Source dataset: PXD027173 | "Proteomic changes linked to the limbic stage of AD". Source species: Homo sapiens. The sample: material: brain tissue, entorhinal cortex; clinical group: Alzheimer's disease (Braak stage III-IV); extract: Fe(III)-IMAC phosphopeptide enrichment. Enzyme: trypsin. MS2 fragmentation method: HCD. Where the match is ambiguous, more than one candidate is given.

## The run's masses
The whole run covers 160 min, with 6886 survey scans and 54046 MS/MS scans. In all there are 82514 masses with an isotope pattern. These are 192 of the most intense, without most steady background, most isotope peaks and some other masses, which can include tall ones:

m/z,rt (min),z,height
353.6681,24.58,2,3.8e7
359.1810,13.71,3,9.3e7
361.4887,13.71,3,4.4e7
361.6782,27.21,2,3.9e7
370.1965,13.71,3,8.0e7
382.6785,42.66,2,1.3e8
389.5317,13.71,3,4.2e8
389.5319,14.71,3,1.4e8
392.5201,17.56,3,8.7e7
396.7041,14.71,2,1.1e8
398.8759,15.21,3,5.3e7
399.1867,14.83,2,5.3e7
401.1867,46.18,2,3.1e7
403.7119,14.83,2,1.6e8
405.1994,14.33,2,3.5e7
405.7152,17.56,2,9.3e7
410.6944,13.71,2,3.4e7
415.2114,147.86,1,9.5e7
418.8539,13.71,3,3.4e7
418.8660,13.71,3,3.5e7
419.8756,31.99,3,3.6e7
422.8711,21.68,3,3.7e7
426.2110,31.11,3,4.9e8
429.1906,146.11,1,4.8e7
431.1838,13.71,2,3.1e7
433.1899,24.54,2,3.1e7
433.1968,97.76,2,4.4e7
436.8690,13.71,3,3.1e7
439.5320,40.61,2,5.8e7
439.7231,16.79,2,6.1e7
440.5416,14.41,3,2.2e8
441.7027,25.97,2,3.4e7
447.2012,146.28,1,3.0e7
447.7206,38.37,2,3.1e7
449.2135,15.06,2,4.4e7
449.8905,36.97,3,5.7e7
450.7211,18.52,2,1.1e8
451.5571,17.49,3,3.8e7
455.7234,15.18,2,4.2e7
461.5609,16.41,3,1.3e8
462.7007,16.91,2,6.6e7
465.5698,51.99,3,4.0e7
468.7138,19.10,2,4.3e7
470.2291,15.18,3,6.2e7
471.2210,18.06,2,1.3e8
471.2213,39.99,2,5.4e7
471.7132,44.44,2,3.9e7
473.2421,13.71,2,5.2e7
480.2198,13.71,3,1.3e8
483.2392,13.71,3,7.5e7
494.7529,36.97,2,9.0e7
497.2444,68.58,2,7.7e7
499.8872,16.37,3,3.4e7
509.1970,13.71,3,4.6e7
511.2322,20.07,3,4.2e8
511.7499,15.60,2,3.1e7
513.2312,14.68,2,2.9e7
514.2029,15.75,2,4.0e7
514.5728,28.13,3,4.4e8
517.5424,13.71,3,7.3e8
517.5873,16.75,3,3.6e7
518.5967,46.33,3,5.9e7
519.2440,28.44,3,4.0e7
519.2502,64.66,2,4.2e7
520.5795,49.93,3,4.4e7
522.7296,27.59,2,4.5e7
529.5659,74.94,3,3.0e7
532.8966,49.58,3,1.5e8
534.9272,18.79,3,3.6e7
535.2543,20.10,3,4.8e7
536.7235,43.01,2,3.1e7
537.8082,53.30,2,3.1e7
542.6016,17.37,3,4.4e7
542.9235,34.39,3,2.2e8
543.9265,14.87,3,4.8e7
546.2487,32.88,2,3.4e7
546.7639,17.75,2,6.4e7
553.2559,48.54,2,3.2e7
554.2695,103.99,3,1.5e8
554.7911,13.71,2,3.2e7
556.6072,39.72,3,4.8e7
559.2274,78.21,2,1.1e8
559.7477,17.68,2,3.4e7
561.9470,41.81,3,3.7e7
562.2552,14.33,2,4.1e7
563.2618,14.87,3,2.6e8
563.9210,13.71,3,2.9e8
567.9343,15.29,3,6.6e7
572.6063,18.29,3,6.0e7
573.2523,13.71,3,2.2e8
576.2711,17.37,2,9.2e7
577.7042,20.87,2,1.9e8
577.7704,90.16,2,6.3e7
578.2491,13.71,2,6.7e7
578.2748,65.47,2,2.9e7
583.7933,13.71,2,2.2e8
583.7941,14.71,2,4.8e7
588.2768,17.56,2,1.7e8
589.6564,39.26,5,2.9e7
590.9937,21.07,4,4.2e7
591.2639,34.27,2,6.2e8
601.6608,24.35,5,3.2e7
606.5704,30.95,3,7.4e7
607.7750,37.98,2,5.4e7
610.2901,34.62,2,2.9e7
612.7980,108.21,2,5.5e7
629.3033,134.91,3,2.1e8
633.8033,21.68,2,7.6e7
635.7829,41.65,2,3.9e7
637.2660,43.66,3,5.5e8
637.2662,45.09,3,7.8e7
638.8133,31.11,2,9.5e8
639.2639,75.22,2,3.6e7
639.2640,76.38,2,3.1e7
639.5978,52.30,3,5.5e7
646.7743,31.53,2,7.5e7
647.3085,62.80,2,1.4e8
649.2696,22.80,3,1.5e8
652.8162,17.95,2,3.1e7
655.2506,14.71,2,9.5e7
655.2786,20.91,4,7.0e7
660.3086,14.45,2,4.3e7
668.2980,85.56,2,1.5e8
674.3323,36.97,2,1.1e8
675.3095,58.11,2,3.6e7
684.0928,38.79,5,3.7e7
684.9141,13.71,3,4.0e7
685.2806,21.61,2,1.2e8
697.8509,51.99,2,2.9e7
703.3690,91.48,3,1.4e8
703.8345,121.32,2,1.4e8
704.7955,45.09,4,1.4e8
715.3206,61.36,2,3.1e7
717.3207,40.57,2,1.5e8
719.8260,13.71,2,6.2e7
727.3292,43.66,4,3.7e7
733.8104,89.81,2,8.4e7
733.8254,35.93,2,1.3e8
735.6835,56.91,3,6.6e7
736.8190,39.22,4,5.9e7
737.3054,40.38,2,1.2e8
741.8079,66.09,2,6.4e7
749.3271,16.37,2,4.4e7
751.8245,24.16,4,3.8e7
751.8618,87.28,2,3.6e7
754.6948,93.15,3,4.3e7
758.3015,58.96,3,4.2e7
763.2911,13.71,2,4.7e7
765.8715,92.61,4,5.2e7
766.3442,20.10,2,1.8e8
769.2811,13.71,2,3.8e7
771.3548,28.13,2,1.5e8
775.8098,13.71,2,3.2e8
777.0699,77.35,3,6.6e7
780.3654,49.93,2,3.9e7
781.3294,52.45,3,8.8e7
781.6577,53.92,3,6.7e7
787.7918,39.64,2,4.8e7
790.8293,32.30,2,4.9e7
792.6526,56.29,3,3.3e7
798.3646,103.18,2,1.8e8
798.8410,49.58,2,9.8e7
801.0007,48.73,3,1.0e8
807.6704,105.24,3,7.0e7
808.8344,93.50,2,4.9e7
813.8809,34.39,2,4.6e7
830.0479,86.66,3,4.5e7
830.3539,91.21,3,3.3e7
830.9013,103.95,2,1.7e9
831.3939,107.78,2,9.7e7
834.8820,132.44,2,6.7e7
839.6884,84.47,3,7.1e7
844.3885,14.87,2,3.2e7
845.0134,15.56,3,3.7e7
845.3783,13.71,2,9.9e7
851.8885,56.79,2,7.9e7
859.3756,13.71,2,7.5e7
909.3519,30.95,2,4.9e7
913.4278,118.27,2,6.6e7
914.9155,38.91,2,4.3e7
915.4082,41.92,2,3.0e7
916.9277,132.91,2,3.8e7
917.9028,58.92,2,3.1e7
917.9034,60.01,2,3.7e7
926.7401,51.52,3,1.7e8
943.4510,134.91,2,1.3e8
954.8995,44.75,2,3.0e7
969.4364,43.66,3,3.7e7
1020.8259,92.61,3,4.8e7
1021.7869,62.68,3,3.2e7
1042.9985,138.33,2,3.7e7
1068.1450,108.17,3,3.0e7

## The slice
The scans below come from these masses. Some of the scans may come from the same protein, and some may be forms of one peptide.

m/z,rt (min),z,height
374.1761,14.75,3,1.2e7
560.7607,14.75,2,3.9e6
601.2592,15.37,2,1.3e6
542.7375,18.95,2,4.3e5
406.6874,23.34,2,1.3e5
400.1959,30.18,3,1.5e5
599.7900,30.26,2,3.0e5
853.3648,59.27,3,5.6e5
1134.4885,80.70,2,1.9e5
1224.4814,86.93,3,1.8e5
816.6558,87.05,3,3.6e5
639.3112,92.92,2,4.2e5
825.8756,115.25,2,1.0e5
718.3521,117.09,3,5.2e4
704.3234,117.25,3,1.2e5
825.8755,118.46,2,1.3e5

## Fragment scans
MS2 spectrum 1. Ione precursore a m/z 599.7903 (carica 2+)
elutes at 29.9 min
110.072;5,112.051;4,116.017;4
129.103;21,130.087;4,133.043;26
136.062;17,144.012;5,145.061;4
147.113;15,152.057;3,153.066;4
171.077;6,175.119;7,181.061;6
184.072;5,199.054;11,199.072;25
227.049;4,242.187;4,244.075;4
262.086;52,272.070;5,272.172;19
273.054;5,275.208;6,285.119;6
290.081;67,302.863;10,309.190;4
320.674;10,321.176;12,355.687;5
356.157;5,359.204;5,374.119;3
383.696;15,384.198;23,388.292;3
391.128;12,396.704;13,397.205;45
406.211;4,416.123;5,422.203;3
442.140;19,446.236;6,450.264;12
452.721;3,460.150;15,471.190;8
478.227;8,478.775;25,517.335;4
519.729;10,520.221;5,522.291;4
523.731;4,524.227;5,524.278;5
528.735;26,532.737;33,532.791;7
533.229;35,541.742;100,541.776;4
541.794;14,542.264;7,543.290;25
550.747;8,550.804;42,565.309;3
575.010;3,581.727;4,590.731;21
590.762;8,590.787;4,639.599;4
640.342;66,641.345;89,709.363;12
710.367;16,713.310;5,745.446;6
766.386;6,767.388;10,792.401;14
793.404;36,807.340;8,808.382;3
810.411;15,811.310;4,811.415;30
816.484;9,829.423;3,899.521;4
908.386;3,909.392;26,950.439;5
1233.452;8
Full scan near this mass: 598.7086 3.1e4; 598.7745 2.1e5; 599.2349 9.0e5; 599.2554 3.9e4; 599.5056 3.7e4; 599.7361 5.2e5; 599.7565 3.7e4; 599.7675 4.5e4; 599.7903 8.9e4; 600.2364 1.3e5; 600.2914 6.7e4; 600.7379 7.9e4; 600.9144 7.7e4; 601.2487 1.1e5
Putative peptide: GSGT(ph)AEVELKK
Match probability: 90%
Matched peaks: [(129.10, "y1-H2O+"), (130.09, "y1-NH3+"), (145.06, "b2+"), (147.11, "y1+"), (184.07, "b3-H2O+"), (275.21, "y2+"), (285.12, "b4-H3PO4+"), (356.16, "b5-H3PO4+"), (388.29, "y3+"), (450.26, "y8-H3PO4++"), (478.78, "y9-H3PO4++"), (517.34, "y4+"), (522.29, "y10-H3PO4++"), (550.80, "prec-H3PO4++"), (590.79, "prec-H2O++"), (713.31, "b8-H3PO4+"), (745.45, "y6+"), (816.48, "y7+"), (899.52, "y8-H3PO4+")]

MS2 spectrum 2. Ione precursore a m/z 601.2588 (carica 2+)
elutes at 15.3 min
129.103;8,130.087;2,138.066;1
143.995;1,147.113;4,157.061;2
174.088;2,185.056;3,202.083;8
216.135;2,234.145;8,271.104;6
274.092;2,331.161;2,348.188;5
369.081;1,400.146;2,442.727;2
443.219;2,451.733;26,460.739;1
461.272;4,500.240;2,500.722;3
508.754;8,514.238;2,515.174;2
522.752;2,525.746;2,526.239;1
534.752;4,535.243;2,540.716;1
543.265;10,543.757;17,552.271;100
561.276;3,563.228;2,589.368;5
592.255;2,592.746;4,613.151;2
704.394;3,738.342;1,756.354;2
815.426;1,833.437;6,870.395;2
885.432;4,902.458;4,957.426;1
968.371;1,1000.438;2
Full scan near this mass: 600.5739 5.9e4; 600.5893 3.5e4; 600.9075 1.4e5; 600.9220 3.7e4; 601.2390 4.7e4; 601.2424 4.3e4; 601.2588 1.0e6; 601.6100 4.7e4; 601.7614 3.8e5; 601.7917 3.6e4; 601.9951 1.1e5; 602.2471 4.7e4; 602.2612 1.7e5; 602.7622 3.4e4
Putative peptide: SNS(ph)EDKLNSK
Match probability: 99%
Matched peaks: [(129.10, "y1-H2O+"), (130.09, "y1-NH3+"), (147.11, "y1+"), (174.09, "a2+"), (185.06, "b2-NH3+"), (202.08, "b2+"), (216.14, "y2-H2O+"), (234.15, "y2+"), (271.10, "b3-H3PO4+"), (331.16, "y3-NH3+"), (348.19, "y3+"), (369.08, "b3+"), (400.15, "b4-H3PO4+"), (451.73, "y8-H3PO4++"), (461.27, "y4+"), (500.72, "y8++"), (508.75, "y9-H3PO4++"), (515.17, "b5-H3PO4+"), (552.27, "prec-H3PO4++"), (589.37, "y5+"), (592.26, "prec-H2O++"), (592.75, "prec-NH3++"), (613.15, "b5+"), (704.39, "y6+"), (756.35, "b7-H3PO4+"), (815.43, "y7-H2O+"), (833.44, "y7+"), (870.40, "b8-H3PO4+"), (902.46, "y8-H3PO4+"), (957.43, "b9-H3PO4+"), (968.37, "b8+"), (1000.44, "y8+")]

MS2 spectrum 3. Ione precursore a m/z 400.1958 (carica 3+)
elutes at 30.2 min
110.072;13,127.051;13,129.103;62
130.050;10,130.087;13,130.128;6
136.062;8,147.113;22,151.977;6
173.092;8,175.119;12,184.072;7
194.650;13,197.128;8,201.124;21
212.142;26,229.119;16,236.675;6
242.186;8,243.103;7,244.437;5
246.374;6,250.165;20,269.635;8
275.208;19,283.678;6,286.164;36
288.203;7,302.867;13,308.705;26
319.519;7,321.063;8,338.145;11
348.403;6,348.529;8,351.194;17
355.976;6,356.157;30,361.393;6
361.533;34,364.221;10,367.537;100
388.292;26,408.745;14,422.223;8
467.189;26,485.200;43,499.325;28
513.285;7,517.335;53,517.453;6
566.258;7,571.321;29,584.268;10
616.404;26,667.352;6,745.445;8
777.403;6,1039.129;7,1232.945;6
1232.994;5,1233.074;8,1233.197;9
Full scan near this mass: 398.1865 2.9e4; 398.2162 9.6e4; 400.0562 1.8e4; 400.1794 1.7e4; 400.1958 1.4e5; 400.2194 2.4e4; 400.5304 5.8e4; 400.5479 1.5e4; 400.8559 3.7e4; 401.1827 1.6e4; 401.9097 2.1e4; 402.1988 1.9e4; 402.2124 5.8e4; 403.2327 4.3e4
The same neutral mass as scan 1, at another charge and at about the same time. A modification may sit on another residue here, which would move the fragments between the two sites. The peaks in common include that scan's y1+, y2+, y3+, y4+ and y6+.
Putative peptide: GS(ph)GTAEVELKK
Match probability: 90%
Could also be: GSGT(ph)AEVELKK, probability 5%
The peaks do not settle the modification site.
Matched peaks under the best match: [(127.05, "b2-H3PO4+"), (129.10, "y1-H2O+"), (130.09, "y1-NH3+"), (147.11, "y1+"), (173.09, "int(TA)"), (184.07, "b3-H3PO4+"), (194.65, "y3++"), (201.12, "int(EV-CO)"), (229.12, "int(EV)"), (242.19, "int(LK)"), (250.17, "y4-H2O++"), (275.21, "y2+"), (308.71, "y5++"), (356.16, "b5-H3PO4+"), (364.22, "y6-H2O++"), (367.54, "prec-H3PO4+++"), (388.29, "y3+"), (408.75, "y7++"), (485.20, "b6-H3PO4+"), (499.33, "y4-H2O+"), (517.34, "y4+"), (584.27, "b7-H3PO4+"), (616.40, "y5+"), (745.45, "y6+")]

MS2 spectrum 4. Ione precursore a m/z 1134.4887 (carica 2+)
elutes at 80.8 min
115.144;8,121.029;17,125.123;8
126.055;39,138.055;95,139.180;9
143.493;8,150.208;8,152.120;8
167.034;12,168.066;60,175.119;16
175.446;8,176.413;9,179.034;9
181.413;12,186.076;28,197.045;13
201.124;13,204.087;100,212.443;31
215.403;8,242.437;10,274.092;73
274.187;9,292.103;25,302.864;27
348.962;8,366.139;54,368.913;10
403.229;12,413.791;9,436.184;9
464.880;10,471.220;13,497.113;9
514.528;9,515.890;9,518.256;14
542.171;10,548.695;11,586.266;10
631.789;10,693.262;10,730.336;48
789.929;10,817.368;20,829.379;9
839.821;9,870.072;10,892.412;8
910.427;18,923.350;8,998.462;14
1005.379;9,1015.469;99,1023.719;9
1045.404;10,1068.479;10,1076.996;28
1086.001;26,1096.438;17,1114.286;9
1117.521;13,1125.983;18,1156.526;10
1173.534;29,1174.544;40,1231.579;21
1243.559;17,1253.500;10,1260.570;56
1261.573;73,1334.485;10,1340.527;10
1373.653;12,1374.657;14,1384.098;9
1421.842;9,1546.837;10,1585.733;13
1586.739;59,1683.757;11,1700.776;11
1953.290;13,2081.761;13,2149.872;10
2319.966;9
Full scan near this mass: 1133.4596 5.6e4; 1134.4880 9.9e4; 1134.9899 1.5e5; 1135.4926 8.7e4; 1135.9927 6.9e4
Putative peptide: SLSNS(ph)NPDISGTPTSPDDEVR
Match probability: 60%
Could also be: SLS(ph)NSNPDISGTPTSPDDEVR, probability 35%; S(ph)LSNSNPDISGTPTSPDDEVR, probability 5%
The peaks do not settle the modification site.
Matched peaks under the best match: [(175.12, "y1+"), (201.12, "b2+"), (274.19, "y2+"), (403.23, "y3+"), (471.22, "b5-H3PO4+"), (518.26, "y4+"), (730.34, "y6+"), (817.37, "y7+"), (910.43, "b9-H3PO4+"), (1015.47, "y9+"), (1125.98, "prec-NH3++"), (1173.53, "y11+"), (1174.54, "y11+ isotope"), (1253.50, "b12+"), (1260.57, "y12+"), (1261.57, "y12+ isotope"), (1373.65, "y13+"), (1374.66, "y13+ isotope"), (1585.73, "y15+")]

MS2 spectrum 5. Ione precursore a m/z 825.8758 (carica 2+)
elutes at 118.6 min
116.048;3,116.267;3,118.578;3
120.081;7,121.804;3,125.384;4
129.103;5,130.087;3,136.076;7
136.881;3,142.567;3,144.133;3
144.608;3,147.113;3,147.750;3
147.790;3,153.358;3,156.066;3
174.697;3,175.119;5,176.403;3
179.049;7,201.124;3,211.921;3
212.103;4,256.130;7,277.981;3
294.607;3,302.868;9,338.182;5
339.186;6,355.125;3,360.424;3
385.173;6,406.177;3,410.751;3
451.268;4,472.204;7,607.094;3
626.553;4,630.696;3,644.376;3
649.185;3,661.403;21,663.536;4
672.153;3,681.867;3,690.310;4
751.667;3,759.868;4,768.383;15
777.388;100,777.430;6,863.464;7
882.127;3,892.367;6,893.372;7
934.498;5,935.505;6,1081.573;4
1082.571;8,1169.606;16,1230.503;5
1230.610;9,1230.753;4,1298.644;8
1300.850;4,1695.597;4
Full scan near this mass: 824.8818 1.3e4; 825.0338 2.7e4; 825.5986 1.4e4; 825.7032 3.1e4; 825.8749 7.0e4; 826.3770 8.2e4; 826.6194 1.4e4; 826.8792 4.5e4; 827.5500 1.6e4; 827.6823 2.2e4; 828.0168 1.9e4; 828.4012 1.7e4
Putative peptide: TATES(ph)FASDPILYR
Match probability: 45%
Could also be: TAT(ph)ESFASDPILYR, probability 40%; T(ph)ATESFASDPILYR, probability 15%
The peaks do not settle the modification site.
Matched peaks under the best match: [(120.08, "F immonium"), (136.08, "Y immonium"), (175.12, "y1+"), (256.13, "b3-H2O+"), (338.18, "y2+"), (385.17, "b4-H2O+"), (451.27, "y3+"), (472.20, "b5-H3PO4+"), (644.38, "y5-NH3+"), (661.40, "y5+"), (690.31, "b7-H3PO4+"), (863.46, "y7+"), (892.37, "b9-H3PO4+"), (934.50, "y8+"), (935.51, "y8+ isotope"), (1081.57, "y9+")]

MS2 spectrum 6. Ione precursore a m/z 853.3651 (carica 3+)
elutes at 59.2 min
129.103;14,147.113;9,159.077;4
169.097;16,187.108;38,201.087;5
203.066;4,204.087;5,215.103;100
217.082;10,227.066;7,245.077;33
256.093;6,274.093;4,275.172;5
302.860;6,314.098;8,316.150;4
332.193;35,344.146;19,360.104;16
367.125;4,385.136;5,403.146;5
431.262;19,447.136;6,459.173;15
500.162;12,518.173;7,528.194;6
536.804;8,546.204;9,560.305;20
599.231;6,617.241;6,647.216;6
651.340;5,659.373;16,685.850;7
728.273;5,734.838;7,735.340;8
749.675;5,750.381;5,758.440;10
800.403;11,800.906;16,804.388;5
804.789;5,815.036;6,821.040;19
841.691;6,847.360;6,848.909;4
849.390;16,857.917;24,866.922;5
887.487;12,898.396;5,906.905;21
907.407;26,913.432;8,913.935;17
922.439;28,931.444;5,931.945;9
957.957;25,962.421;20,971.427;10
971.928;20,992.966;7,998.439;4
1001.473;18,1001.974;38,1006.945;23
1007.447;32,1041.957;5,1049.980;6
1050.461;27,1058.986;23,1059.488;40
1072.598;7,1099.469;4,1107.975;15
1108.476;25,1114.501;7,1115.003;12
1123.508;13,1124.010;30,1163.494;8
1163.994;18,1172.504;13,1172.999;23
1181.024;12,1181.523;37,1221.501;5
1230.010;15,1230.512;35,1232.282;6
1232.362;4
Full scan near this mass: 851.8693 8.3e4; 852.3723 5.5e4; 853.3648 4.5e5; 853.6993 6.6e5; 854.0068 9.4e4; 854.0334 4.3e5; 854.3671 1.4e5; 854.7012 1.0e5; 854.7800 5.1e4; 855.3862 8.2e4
Putative peptide: VDEDSAEDTQS(ph)NDGKEVVEVGQK
Match probability: 98%
Matched peaks: [(129.10, "y1-H2O+"), (147.11, "y1+"), (159.08, "int(SA)"), (187.11, "a2+"), (201.09, "int(AE)"), (203.07, "int(DS)"), (215.10, "b2+"), (217.08, "int(DT)"), (227.07, "int(DE-H2O)"), (245.08, "int(DE)"), (275.17, "y2+"), (316.15, "a3+"), (332.19, "y3+"), (344.15, "b3+"), (360.10, "int(DED)"), (403.15, "int(EDSA)"), (431.26, "y4+"), (447.14, "int(DEDS)"), (459.17, "b4+"), (528.19, "b5-H2O+"), (536.80, "y10++"), (546.20, "b5+"), (560.31, "y5+"), (599.23, "b6-H2O+"), (617.24, "b6+"), (651.34, "y12++"), (659.37, "y6+"), (685.85, "y13-H3PO4++"), (728.27, "b7-H2O+"), (734.84, "y13++"), (735.34, "y13++ isotope"), (758.44, "y7+"), (800.40, "y15-H3PO4++"), (800.91, "y15-H3PO4++ isotope"), (847.36, "prec-H2O+++"), (849.39, "y15++"), (857.92, "y16-H3PO4++"), (887.49, "y8+"), (898.40, "y16-NH3++"), (906.91, "y16++"), (907.41, "y16++ isotope"), (922.44, "y17-H3PO4++"), (957.96, "y18-H3PO4++"), (962.42, "y17-H2O++"), (971.43, "y17++"), (971.93, "y17++ isotope"), (998.44, "y18-NH3++"), (1001.47, "y19-H3PO4++"), (1001.97, "y19-H3PO4++ isotope"), (1006.95, "y18++"), (1007.45, "y18++ isotope"), (1041.96, "y19-NH3++"), (1050.46, "y19++"), (1058.99, "y20-H3PO4++"), (1059.49, "y20-H3PO4++ isotope"), (1072.60, "y10+"), (1099.47, "y20-NH3++"), (1107.98, "y20++"), (1108.48, "y20++ isotope"), (1123.51, "y21-H3PO4++"), (1124.01, "y21-H3PO4++ isotope"), (1163.49, "y21-H2O++"), (1163.99, "y21-NH3++"), (1172.50, "y21++"), (1173.00, "y21++ isotope"), (1181.02, "y22-H3PO4++"), (1221.50, "y22-NH3++"), (1230.01, "y22++"), (1230.51, "y22++ isotope")]

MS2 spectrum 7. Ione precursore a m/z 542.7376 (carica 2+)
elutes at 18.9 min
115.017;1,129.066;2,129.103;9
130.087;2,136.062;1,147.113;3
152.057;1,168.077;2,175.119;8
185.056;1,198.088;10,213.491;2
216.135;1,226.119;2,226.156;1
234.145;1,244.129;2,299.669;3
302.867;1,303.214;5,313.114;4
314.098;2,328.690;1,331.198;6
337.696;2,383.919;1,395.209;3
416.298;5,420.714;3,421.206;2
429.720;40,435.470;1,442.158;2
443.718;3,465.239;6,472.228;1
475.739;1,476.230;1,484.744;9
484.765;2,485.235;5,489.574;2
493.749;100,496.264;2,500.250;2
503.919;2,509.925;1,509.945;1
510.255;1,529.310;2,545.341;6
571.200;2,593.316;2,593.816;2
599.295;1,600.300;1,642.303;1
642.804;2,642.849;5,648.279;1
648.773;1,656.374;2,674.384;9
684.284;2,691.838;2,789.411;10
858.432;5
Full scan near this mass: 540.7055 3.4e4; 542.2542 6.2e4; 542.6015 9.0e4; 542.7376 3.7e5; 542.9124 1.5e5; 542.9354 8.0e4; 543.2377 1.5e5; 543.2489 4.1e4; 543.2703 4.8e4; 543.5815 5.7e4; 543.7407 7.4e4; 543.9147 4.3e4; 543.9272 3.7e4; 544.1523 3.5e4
Putative peptide: GAS(ph)DEEIKR
Match probability: 99%
Matched peaks: [(129.07, "b2+"), (175.12, "y1+"), (198.09, "b3-H3PO4+"), (303.21, "y2+"), (313.11, "b4-H3PO4+"), (328.69, "y5-H2O++"), (337.70, "y5++"), (395.21, "y6++"), (416.30, "y3+"), (429.72, "y7-H3PO4++"), (442.16, "b5-H3PO4+"), (465.24, "y8-H3PO4++"), (493.75, "prec-H3PO4++"), (545.34, "y4+"), (571.20, "b6-H3PO4+"), (656.37, "y5-H2O+"), (674.38, "y5+"), (684.28, "b7-H3PO4+"), (789.41, "y6+"), (858.43, "y7-H3PO4+")]

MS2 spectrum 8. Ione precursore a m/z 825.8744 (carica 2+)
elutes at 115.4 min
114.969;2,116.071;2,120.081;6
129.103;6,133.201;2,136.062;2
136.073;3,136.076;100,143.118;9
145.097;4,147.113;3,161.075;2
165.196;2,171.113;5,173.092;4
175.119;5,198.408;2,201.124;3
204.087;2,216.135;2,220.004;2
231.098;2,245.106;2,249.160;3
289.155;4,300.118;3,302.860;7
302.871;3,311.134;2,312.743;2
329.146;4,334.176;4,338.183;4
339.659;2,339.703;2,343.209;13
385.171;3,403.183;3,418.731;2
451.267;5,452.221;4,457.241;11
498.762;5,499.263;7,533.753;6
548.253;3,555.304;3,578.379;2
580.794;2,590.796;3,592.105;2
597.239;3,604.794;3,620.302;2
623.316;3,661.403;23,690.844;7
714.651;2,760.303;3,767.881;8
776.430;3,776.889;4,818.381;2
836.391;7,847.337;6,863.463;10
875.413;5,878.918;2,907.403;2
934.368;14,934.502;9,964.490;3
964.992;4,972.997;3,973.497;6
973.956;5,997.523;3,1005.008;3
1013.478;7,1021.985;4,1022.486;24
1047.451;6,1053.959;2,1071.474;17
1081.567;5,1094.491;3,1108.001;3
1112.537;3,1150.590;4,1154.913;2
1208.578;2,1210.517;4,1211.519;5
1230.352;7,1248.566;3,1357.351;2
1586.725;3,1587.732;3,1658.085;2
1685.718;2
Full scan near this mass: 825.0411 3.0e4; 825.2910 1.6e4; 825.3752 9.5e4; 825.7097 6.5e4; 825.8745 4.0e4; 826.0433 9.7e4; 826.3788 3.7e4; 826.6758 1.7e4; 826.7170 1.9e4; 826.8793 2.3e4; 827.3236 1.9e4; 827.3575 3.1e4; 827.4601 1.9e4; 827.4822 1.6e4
Putative peptide: TATES(ph)FASDPILYR
Match probability: 99%
Matched peaks: [(120.08, "F immonium"), (136.08, "Y immonium"), (145.10, "a2+"), (173.09, "b2+"), (175.12, "y1+"), (300.12, "int(SDP)"), (338.18, "y2+"), (385.17, "b4-H2O+"), (403.18, "b4+"), (451.27, "y3+"), (661.40, "y5+"), (690.84, "y12-H3PO4++"), (776.43, "y6+"), (776.89, "prec-H3PO4++"), (863.46, "y7+"), (934.50, "y8+"), (1081.57, "y9+"), (1150.59, "y10-H3PO4+"), (1248.57, "y10+")]

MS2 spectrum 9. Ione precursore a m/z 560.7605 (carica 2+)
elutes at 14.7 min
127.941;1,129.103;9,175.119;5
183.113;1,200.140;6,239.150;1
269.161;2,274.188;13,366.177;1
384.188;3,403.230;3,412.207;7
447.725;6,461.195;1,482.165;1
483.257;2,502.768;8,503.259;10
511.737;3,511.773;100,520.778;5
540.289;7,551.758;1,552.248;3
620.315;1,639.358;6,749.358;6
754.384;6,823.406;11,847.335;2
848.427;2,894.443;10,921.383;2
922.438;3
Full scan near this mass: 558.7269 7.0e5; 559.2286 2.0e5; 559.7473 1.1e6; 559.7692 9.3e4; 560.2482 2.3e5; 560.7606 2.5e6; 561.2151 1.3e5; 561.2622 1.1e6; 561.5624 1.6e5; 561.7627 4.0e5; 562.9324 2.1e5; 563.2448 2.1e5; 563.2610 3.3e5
Putative peptide: KAS(ph)DVHEVR
Match probability: 99%
Matched peaks: [(175.12, "y1+"), (183.11, "b2-NH3+"), (200.14, "b2+"), (269.16, "b3-H3PO4+"), (274.19, "y2+"), (366.18, "int(VHE)"), (384.19, "b4-H3PO4+"), (403.23, "y3+"), (412.21, "y7-H3PO4++"), (447.73, "y8-H3PO4++"), (461.20, "y7++"), (482.17, "b4+"), (483.26, "b5-H3PO4+"), (511.77, "prec-H3PO4++"), (540.29, "y4+"), (551.76, "prec-H2O++"), (552.25, "prec-NH3++"), (620.32, "b6-H3PO4+"), (639.36, "y5+"), (749.36, "b7-H3PO4+"), (754.38, "y6+"), (823.41, "y7-H3PO4+"), (847.34, "b7+"), (848.43, "b8-H3PO4+"), (894.44, "y8-H3PO4+"), (921.38, "y7+")]

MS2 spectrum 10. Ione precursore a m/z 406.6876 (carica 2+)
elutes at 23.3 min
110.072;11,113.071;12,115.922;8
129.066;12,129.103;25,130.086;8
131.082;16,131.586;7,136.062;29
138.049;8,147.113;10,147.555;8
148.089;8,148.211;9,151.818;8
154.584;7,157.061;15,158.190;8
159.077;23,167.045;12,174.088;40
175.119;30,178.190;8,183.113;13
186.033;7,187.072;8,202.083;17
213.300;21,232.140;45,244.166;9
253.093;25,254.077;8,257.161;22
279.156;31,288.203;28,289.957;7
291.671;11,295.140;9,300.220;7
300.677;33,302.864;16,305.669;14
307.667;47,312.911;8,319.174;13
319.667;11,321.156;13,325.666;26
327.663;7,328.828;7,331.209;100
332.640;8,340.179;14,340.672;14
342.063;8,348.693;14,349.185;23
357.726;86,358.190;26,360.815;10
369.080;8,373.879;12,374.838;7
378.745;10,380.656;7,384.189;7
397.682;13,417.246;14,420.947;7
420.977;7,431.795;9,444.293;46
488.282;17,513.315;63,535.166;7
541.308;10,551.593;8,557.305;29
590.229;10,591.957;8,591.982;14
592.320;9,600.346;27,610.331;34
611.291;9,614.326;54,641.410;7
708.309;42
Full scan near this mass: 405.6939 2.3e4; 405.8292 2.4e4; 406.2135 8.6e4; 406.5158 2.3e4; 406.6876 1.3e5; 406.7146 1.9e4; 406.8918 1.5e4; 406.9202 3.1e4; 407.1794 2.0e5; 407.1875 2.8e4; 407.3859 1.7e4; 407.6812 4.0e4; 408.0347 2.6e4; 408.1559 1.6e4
Putative peptide: NSS(ph)IVGR
Match probability: 99%
Matched peaks: [(174.09, "a2+"), (175.12, "y1+"), (202.08, "b2+"), (232.14, "y2+"), (257.16, "y5-H3PO4++"), (300.68, "y6-H3PO4++"), (331.21, "y3+"), (369.08, "b3+"), (384.19, "b4-H3PO4+"), (397.68, "prec-H2O++"), (444.29, "y4+"), (513.32, "y5-H3PO4+"), (600.35, "y6-H3PO4+"), (611.29, "y5+")]

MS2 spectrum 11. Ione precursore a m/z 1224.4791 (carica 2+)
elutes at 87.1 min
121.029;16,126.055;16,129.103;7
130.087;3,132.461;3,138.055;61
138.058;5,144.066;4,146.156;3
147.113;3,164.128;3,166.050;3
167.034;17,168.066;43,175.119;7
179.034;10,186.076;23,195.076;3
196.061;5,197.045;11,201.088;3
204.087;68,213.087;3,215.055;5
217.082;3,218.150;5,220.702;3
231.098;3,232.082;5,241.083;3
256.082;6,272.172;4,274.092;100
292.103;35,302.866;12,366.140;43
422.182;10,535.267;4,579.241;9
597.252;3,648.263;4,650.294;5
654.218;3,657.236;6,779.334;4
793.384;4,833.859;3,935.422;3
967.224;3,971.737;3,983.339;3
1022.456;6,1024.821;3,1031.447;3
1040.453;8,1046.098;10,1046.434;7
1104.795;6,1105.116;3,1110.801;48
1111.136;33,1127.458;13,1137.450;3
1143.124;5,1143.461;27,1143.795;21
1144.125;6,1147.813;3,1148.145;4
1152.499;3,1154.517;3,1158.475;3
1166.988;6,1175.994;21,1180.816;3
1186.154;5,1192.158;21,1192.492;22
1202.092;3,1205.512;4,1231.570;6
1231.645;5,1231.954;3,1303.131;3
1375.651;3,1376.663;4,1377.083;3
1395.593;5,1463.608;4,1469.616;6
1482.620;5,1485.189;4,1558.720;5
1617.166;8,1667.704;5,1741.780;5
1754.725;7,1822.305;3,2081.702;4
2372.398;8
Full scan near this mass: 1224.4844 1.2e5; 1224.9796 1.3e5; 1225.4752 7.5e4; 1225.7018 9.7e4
Putative peptide: SSDPDLSANS(ph)DQESGVEDLSC(cam)R
Match probability: 45%
Could also be: SSDPDLSANSDQES(ph)GVEDLSC(cam)R, probability 20%; S(ph)SDPDLSANSDQESGVEDLSC(cam)R, probability 15%; SSDPDLS(ph)ANSDQESGVEDLSC(cam)R, probability 10%
The peaks do not settle the modification site.
Matched peaks under the best match: [(175.12, "y1+"), (422.18, "y3+"), (535.27, "y4+"), (597.25, "b6-H2O+"), (650.29, "y5+"), (779.33, "y6+"), (935.42, "y8+"), (1022.46, "y9+"), (1137.45, "y20++"), (1463.61, "y13-H3PO4+")]

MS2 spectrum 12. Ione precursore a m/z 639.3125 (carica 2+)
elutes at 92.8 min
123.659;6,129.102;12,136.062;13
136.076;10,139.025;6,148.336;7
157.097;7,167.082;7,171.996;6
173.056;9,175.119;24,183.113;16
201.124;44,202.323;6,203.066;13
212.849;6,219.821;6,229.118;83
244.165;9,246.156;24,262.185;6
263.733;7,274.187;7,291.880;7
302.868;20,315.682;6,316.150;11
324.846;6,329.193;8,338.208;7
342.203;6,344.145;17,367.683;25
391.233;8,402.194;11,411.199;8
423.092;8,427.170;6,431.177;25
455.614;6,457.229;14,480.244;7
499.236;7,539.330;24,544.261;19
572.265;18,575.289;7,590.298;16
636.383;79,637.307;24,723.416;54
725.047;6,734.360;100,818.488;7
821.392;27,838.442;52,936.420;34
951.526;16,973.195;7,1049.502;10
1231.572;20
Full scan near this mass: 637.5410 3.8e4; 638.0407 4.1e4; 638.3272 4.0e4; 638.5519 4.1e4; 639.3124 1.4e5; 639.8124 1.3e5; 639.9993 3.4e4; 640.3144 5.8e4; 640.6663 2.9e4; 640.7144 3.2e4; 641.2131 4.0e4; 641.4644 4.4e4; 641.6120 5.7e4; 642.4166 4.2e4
Putative peptide: LDIDSPPIT(ph)AR
Match probability: 99%
Matched peaks: [(175.12, "y1+"), (201.12, "a2+"), (203.07, "int(DS)"), (229.12, "b2+"), (246.16, "y2+"), (316.15, "int(IDS)"), (329.19, "y3-H3PO4+"), (342.20, "b3+"), (344.15, "int(DID)"), (367.68, "y6++"), (402.19, "y7-H2O++"), (411.20, "y7++"), (427.17, "y3+"), (431.18, "int(DIDS)"), (457.23, "b4+"), (539.33, "y5-H3PO4+"), (544.26, "b5+"), (636.38, "y6-H3PO4+"), (637.31, "y5+"), (723.42, "y7-H3PO4+"), (734.36, "y6+"), (821.39, "y7+"), (838.44, "y8-H3PO4+"), (936.42, "y8+"), (951.53, "y9-H3PO4+"), (1049.50, "y9+")]

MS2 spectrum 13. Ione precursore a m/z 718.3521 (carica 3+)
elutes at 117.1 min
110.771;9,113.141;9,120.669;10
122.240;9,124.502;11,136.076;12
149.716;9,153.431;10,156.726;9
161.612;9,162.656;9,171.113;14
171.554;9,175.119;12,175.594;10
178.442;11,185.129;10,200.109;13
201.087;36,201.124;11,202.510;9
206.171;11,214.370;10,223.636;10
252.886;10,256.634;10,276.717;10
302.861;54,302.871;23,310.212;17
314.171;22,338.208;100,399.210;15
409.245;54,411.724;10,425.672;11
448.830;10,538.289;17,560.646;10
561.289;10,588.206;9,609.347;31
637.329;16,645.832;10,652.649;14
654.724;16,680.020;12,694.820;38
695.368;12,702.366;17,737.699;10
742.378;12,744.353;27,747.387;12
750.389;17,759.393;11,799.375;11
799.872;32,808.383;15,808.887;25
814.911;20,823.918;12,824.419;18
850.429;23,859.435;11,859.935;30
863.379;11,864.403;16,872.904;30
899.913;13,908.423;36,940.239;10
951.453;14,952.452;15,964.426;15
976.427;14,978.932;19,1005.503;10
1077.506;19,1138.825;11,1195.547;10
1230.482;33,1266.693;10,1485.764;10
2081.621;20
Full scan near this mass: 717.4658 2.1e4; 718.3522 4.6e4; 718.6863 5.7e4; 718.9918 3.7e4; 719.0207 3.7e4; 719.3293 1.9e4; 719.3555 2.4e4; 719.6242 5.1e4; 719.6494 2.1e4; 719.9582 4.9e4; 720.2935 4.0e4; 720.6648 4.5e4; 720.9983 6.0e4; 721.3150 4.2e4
Putative peptide: (pyro)-QLLAEQVSSHITSS(ph)PLHSR
Match probability: 80%
Could also be: (pyro)-QLLAEQVSSHITS(ph)SPLHSR, probability 10%; (pyro)-QLLAEQVSSHIT(ph)SSPLHSR, probability 5%
The peaks do not settle the modification site.
Matched peaks under the best match: [(175.12, "y1+"), (185.13, "int(LA)"), (200.11, "y3++"), (201.09, "int(AE)"), (310.21, "a3+"), (314.17, "int(LAE)"), (338.21, "b3+"), (399.21, "y3+"), (409.25, "b4+"), (538.29, "b5+"), (609.35, "y5+"), (637.33, "b12-NH3++"), (645.83, "b12++"), (694.82, "y12++"), (695.37, "y13-H3PO4++"), (744.35, "y13++"), (759.39, "y14-H3PO4++"), (799.38, "y14-H2O++"), (799.87, "y14-NH3++"), (808.38, "y14++"), (808.89, "y14++ isotope"), (823.92, "y15-H3PO4++"), (824.42, "y15-H3PO4++ isotope"), (859.44, "y16-H3PO4++"), (863.38, "y7+"), (872.90, "y15++"), (899.91, "y16-NH3++"), (908.42, "y16++"), (964.43, "y8+"), (1077.51, "y9+")]

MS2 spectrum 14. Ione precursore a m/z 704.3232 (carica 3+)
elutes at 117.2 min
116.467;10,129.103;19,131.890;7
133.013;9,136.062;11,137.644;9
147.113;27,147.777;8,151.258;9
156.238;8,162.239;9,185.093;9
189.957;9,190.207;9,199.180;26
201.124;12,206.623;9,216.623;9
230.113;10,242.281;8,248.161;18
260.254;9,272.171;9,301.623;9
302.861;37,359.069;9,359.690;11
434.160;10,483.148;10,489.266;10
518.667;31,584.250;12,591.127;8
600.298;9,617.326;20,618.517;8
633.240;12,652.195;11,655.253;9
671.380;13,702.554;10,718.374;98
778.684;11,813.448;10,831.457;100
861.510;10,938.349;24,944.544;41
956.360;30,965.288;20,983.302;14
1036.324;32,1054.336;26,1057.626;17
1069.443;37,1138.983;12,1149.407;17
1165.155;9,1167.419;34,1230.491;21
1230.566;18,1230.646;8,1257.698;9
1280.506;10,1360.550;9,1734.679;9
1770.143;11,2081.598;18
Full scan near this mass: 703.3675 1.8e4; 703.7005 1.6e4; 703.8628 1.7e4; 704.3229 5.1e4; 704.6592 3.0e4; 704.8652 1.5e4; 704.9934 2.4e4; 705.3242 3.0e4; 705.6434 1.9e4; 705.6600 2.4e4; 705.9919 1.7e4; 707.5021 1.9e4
Putative peptide: SPS(ph)QGDEDSALILTQDNLK
Match probability: 70%
Could also be: S(ph)PSQGDEDSALILTQDNLK, probability 30%
The peaks do not settle the modification site.
Matched peaks under the best match: [(129.10, "y1-H2O+"), (147.11, "y1+"), (185.09, "b2+"), (230.11, "int(TQ)"), (359.69, "y6++"), (489.27, "y4+"), (600.30, "y5-NH3+"), (617.33, "y5+"), (652.20, "b6+"), (718.37, "y6+"), (813.45, "y7-H2O+"), (831.46, "y7+"), (944.54, "y8+"), (956.36, "b10-H3PO4+"), (965.29, "b9-H2O+"), (983.30, "b9+"), (1036.32, "b10-H2O+"), (1054.34, "b10+"), (1057.63, "y9+"), (1069.44, "b11-H3PO4+"), (1149.41, "b11-H2O+"), (1167.42, "b11+"), (1280.51, "b12+")]

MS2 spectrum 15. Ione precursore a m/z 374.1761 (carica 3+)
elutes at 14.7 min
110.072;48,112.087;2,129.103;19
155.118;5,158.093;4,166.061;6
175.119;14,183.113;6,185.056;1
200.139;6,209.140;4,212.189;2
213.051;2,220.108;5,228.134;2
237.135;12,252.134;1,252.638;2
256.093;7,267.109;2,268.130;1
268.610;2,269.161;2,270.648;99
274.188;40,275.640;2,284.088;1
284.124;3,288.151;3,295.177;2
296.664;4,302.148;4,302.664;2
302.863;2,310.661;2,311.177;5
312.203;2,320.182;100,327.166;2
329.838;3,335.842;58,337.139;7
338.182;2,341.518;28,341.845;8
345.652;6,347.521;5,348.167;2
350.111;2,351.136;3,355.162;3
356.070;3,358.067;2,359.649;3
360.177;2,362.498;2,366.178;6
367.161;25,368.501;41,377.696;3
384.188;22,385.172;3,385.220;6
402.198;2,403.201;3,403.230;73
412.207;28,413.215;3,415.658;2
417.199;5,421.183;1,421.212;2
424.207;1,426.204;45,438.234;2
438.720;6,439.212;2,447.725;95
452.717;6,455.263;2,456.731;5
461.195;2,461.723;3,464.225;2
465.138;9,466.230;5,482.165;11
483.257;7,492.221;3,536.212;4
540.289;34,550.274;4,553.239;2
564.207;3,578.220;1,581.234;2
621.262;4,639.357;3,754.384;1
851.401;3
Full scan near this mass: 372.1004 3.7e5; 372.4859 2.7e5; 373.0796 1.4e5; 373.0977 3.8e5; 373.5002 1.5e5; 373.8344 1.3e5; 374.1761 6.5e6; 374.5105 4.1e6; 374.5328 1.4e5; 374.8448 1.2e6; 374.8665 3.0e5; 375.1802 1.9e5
The same neutral mass as scan 9, at another charge and at about the same time. The peaks in common include that scan's b4+, y1+, y2+, y3+, y4+, y5+, y6+ and y7++.
Putative peptide: KAS(ph)DVHEVR
Match probability: 99%
Matched peaks: [(110.07, "H immonium"), (112.09, "R-NH3 immonium"), (158.09, "y1-NH3+"), (175.12, "y1+"), (183.11, "b2-NH3+"), (200.14, "b2+"), (209.14, "int(VH-CO)"), (237.14, "int(VH)"), (252.13, "y6+++"), (267.11, "int(HE)"), (269.16, "b3-H3PO4+"), (270.65, "y4++"), (274.19, "y2+"), (310.66, "b6-H3PO4++"), (311.18, "y5-H2O++"), (320.18, "y5++"), (341.52, "prec-H3PO4+++"), (348.17, "int(VHE-H2O)"), (350.11, "b3-NH3+"), (351.14, "b6-NH3++"), (359.65, "b6++"), (366.18, "int(VHE)"), (368.50, "prec-NH3+++"), (377.70, "y6++"), (384.19, "b4-H3PO4+"), (385.22, "y3-H2O+"), (403.23, "y3+"), (412.21, "y7-H3PO4++"), (415.66, "b7-NH3++"), (447.73, "y8-H3PO4++"), (461.20, "y7++"), (465.14, "b4-NH3+"), (482.17, "b4+"), (483.26, "b5-H3PO4+"), (540.29, "y4+"), (553.24, "a5+"), (564.21, "b5-NH3+"), (581.23, "b5+"), (639.36, "y5+"), (754.38, "y6+")]

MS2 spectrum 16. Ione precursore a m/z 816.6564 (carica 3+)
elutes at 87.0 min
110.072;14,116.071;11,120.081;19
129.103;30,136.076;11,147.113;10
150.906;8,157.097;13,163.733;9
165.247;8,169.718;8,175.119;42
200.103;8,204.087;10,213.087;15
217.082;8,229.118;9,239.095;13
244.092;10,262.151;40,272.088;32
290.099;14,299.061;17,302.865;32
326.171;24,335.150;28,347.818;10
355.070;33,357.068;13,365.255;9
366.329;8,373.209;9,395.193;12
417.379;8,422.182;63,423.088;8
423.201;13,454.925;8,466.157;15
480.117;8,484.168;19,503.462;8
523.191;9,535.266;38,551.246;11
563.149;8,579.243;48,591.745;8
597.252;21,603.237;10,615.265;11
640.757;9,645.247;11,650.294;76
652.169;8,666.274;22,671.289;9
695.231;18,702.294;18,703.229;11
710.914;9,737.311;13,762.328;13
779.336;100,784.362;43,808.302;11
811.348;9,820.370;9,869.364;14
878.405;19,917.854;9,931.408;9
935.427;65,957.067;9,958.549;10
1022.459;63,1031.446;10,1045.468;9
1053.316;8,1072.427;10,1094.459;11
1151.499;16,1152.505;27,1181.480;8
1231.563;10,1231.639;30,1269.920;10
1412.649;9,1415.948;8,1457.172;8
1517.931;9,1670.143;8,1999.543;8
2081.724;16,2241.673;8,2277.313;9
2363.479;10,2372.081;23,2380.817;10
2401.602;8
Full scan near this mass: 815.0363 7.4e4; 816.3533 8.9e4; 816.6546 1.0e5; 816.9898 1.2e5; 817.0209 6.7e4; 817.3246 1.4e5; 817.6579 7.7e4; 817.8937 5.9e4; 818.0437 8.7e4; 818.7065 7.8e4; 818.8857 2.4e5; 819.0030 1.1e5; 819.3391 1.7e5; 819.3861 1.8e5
Putative peptide: SSDPDLSANS(ph)DQESGVEDLSC(cam)R
Match probability: 95%
Matched peaks: [(175.12, "y1+"), (272.09, "b3-H2O+"), (290.10, "b3+"), (326.17, "int(PDL)"), (335.15, "y2+"), (422.18, "y3+"), (484.17, "b5-H2O+"), (535.27, "y4+"), (597.25, "b6-H2O+"), (615.27, "b6+"), (650.29, "y5+"), (702.29, "b7+"), (779.34, "y6+"), (869.36, "b9-H2O+"), (878.41, "y7+"), (935.43, "y8+"), (1022.46, "y9+"), (1151.50, "y10+")]

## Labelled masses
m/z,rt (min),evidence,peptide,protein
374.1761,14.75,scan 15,KAS(ph)DVHEVR,PKM
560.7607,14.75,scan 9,KAS(ph)DVHEVR,PKM
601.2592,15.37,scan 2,SNS(ph)EDKLNSK,SLK
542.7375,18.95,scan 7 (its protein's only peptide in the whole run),GAS(ph)DEEIKR,DNAJB1 (rests on one peptide)
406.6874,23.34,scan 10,NSS(ph)IVGR,DOCK7 (or a close relative)
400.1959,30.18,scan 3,GS(ph)GTAEVELKK (site uncertain),PKM
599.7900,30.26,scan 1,GSGT(ph)AEVELKK,PKM
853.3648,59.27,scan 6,VDEDSAEDTQS(ph)NDGKEVVEVGQK,SLK
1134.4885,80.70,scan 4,SLSNS(ph)NPDISGTPTSPDDEVR (site uncertain),DOCK7
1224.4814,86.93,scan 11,SSDPDLSANS(ph)DQESGVEDLSC(cam)R (site uncertain),MTMR7
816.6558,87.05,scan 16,SSDPDLSANS(ph)DQESGVEDLSC(cam)R,MTMR7
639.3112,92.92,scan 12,LDIDSPPIT(ph)AR,PKM
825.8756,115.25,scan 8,TATES(ph)FASDPILYR,PKM
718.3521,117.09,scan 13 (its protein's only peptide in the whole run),(pyro)-QLLAEQVSSHITSS(ph)PLHSR (site uncertain),STX16 (rests on one peptide)
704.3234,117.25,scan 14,SPS(ph)QGDEDSALILTQDNLK (site uncertain),MTMR7
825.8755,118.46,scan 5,TATES(ph)FASDPILYR (site uncertain),PKM

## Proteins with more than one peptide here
- Scans 1, 3, 5, 8, 9, 12 and 15: 4 peptides of Pyruvate kinase PKM (PKM, P14618). These scans cover residues 33-43, 93-106, 126-136 and 247-255 of its 531 residues.
- Scans 2 and 6: 2 peptides of STE20-like serine/threonine-protein kinase (SLK, Q9H2G2). These scans cover residues 370-379 and 561-583 of its 1235 residues.
- Scans 4 and 10: 2 peptides of Dedicator of cytokinesis protein 7 (DOCK7, Q96N67). These scans cover residues 438-444 and 896-916 of its 2140 residues. 1 of the peptides could also come from a close relative.
- Scans 11, 14 and 16: 2 peptides of Phosphatidylinositol-3-phosphate phosphatase MTMR7 (MTMR7, Q9Y216). These scans cover residues 593-633 of its 660 residues.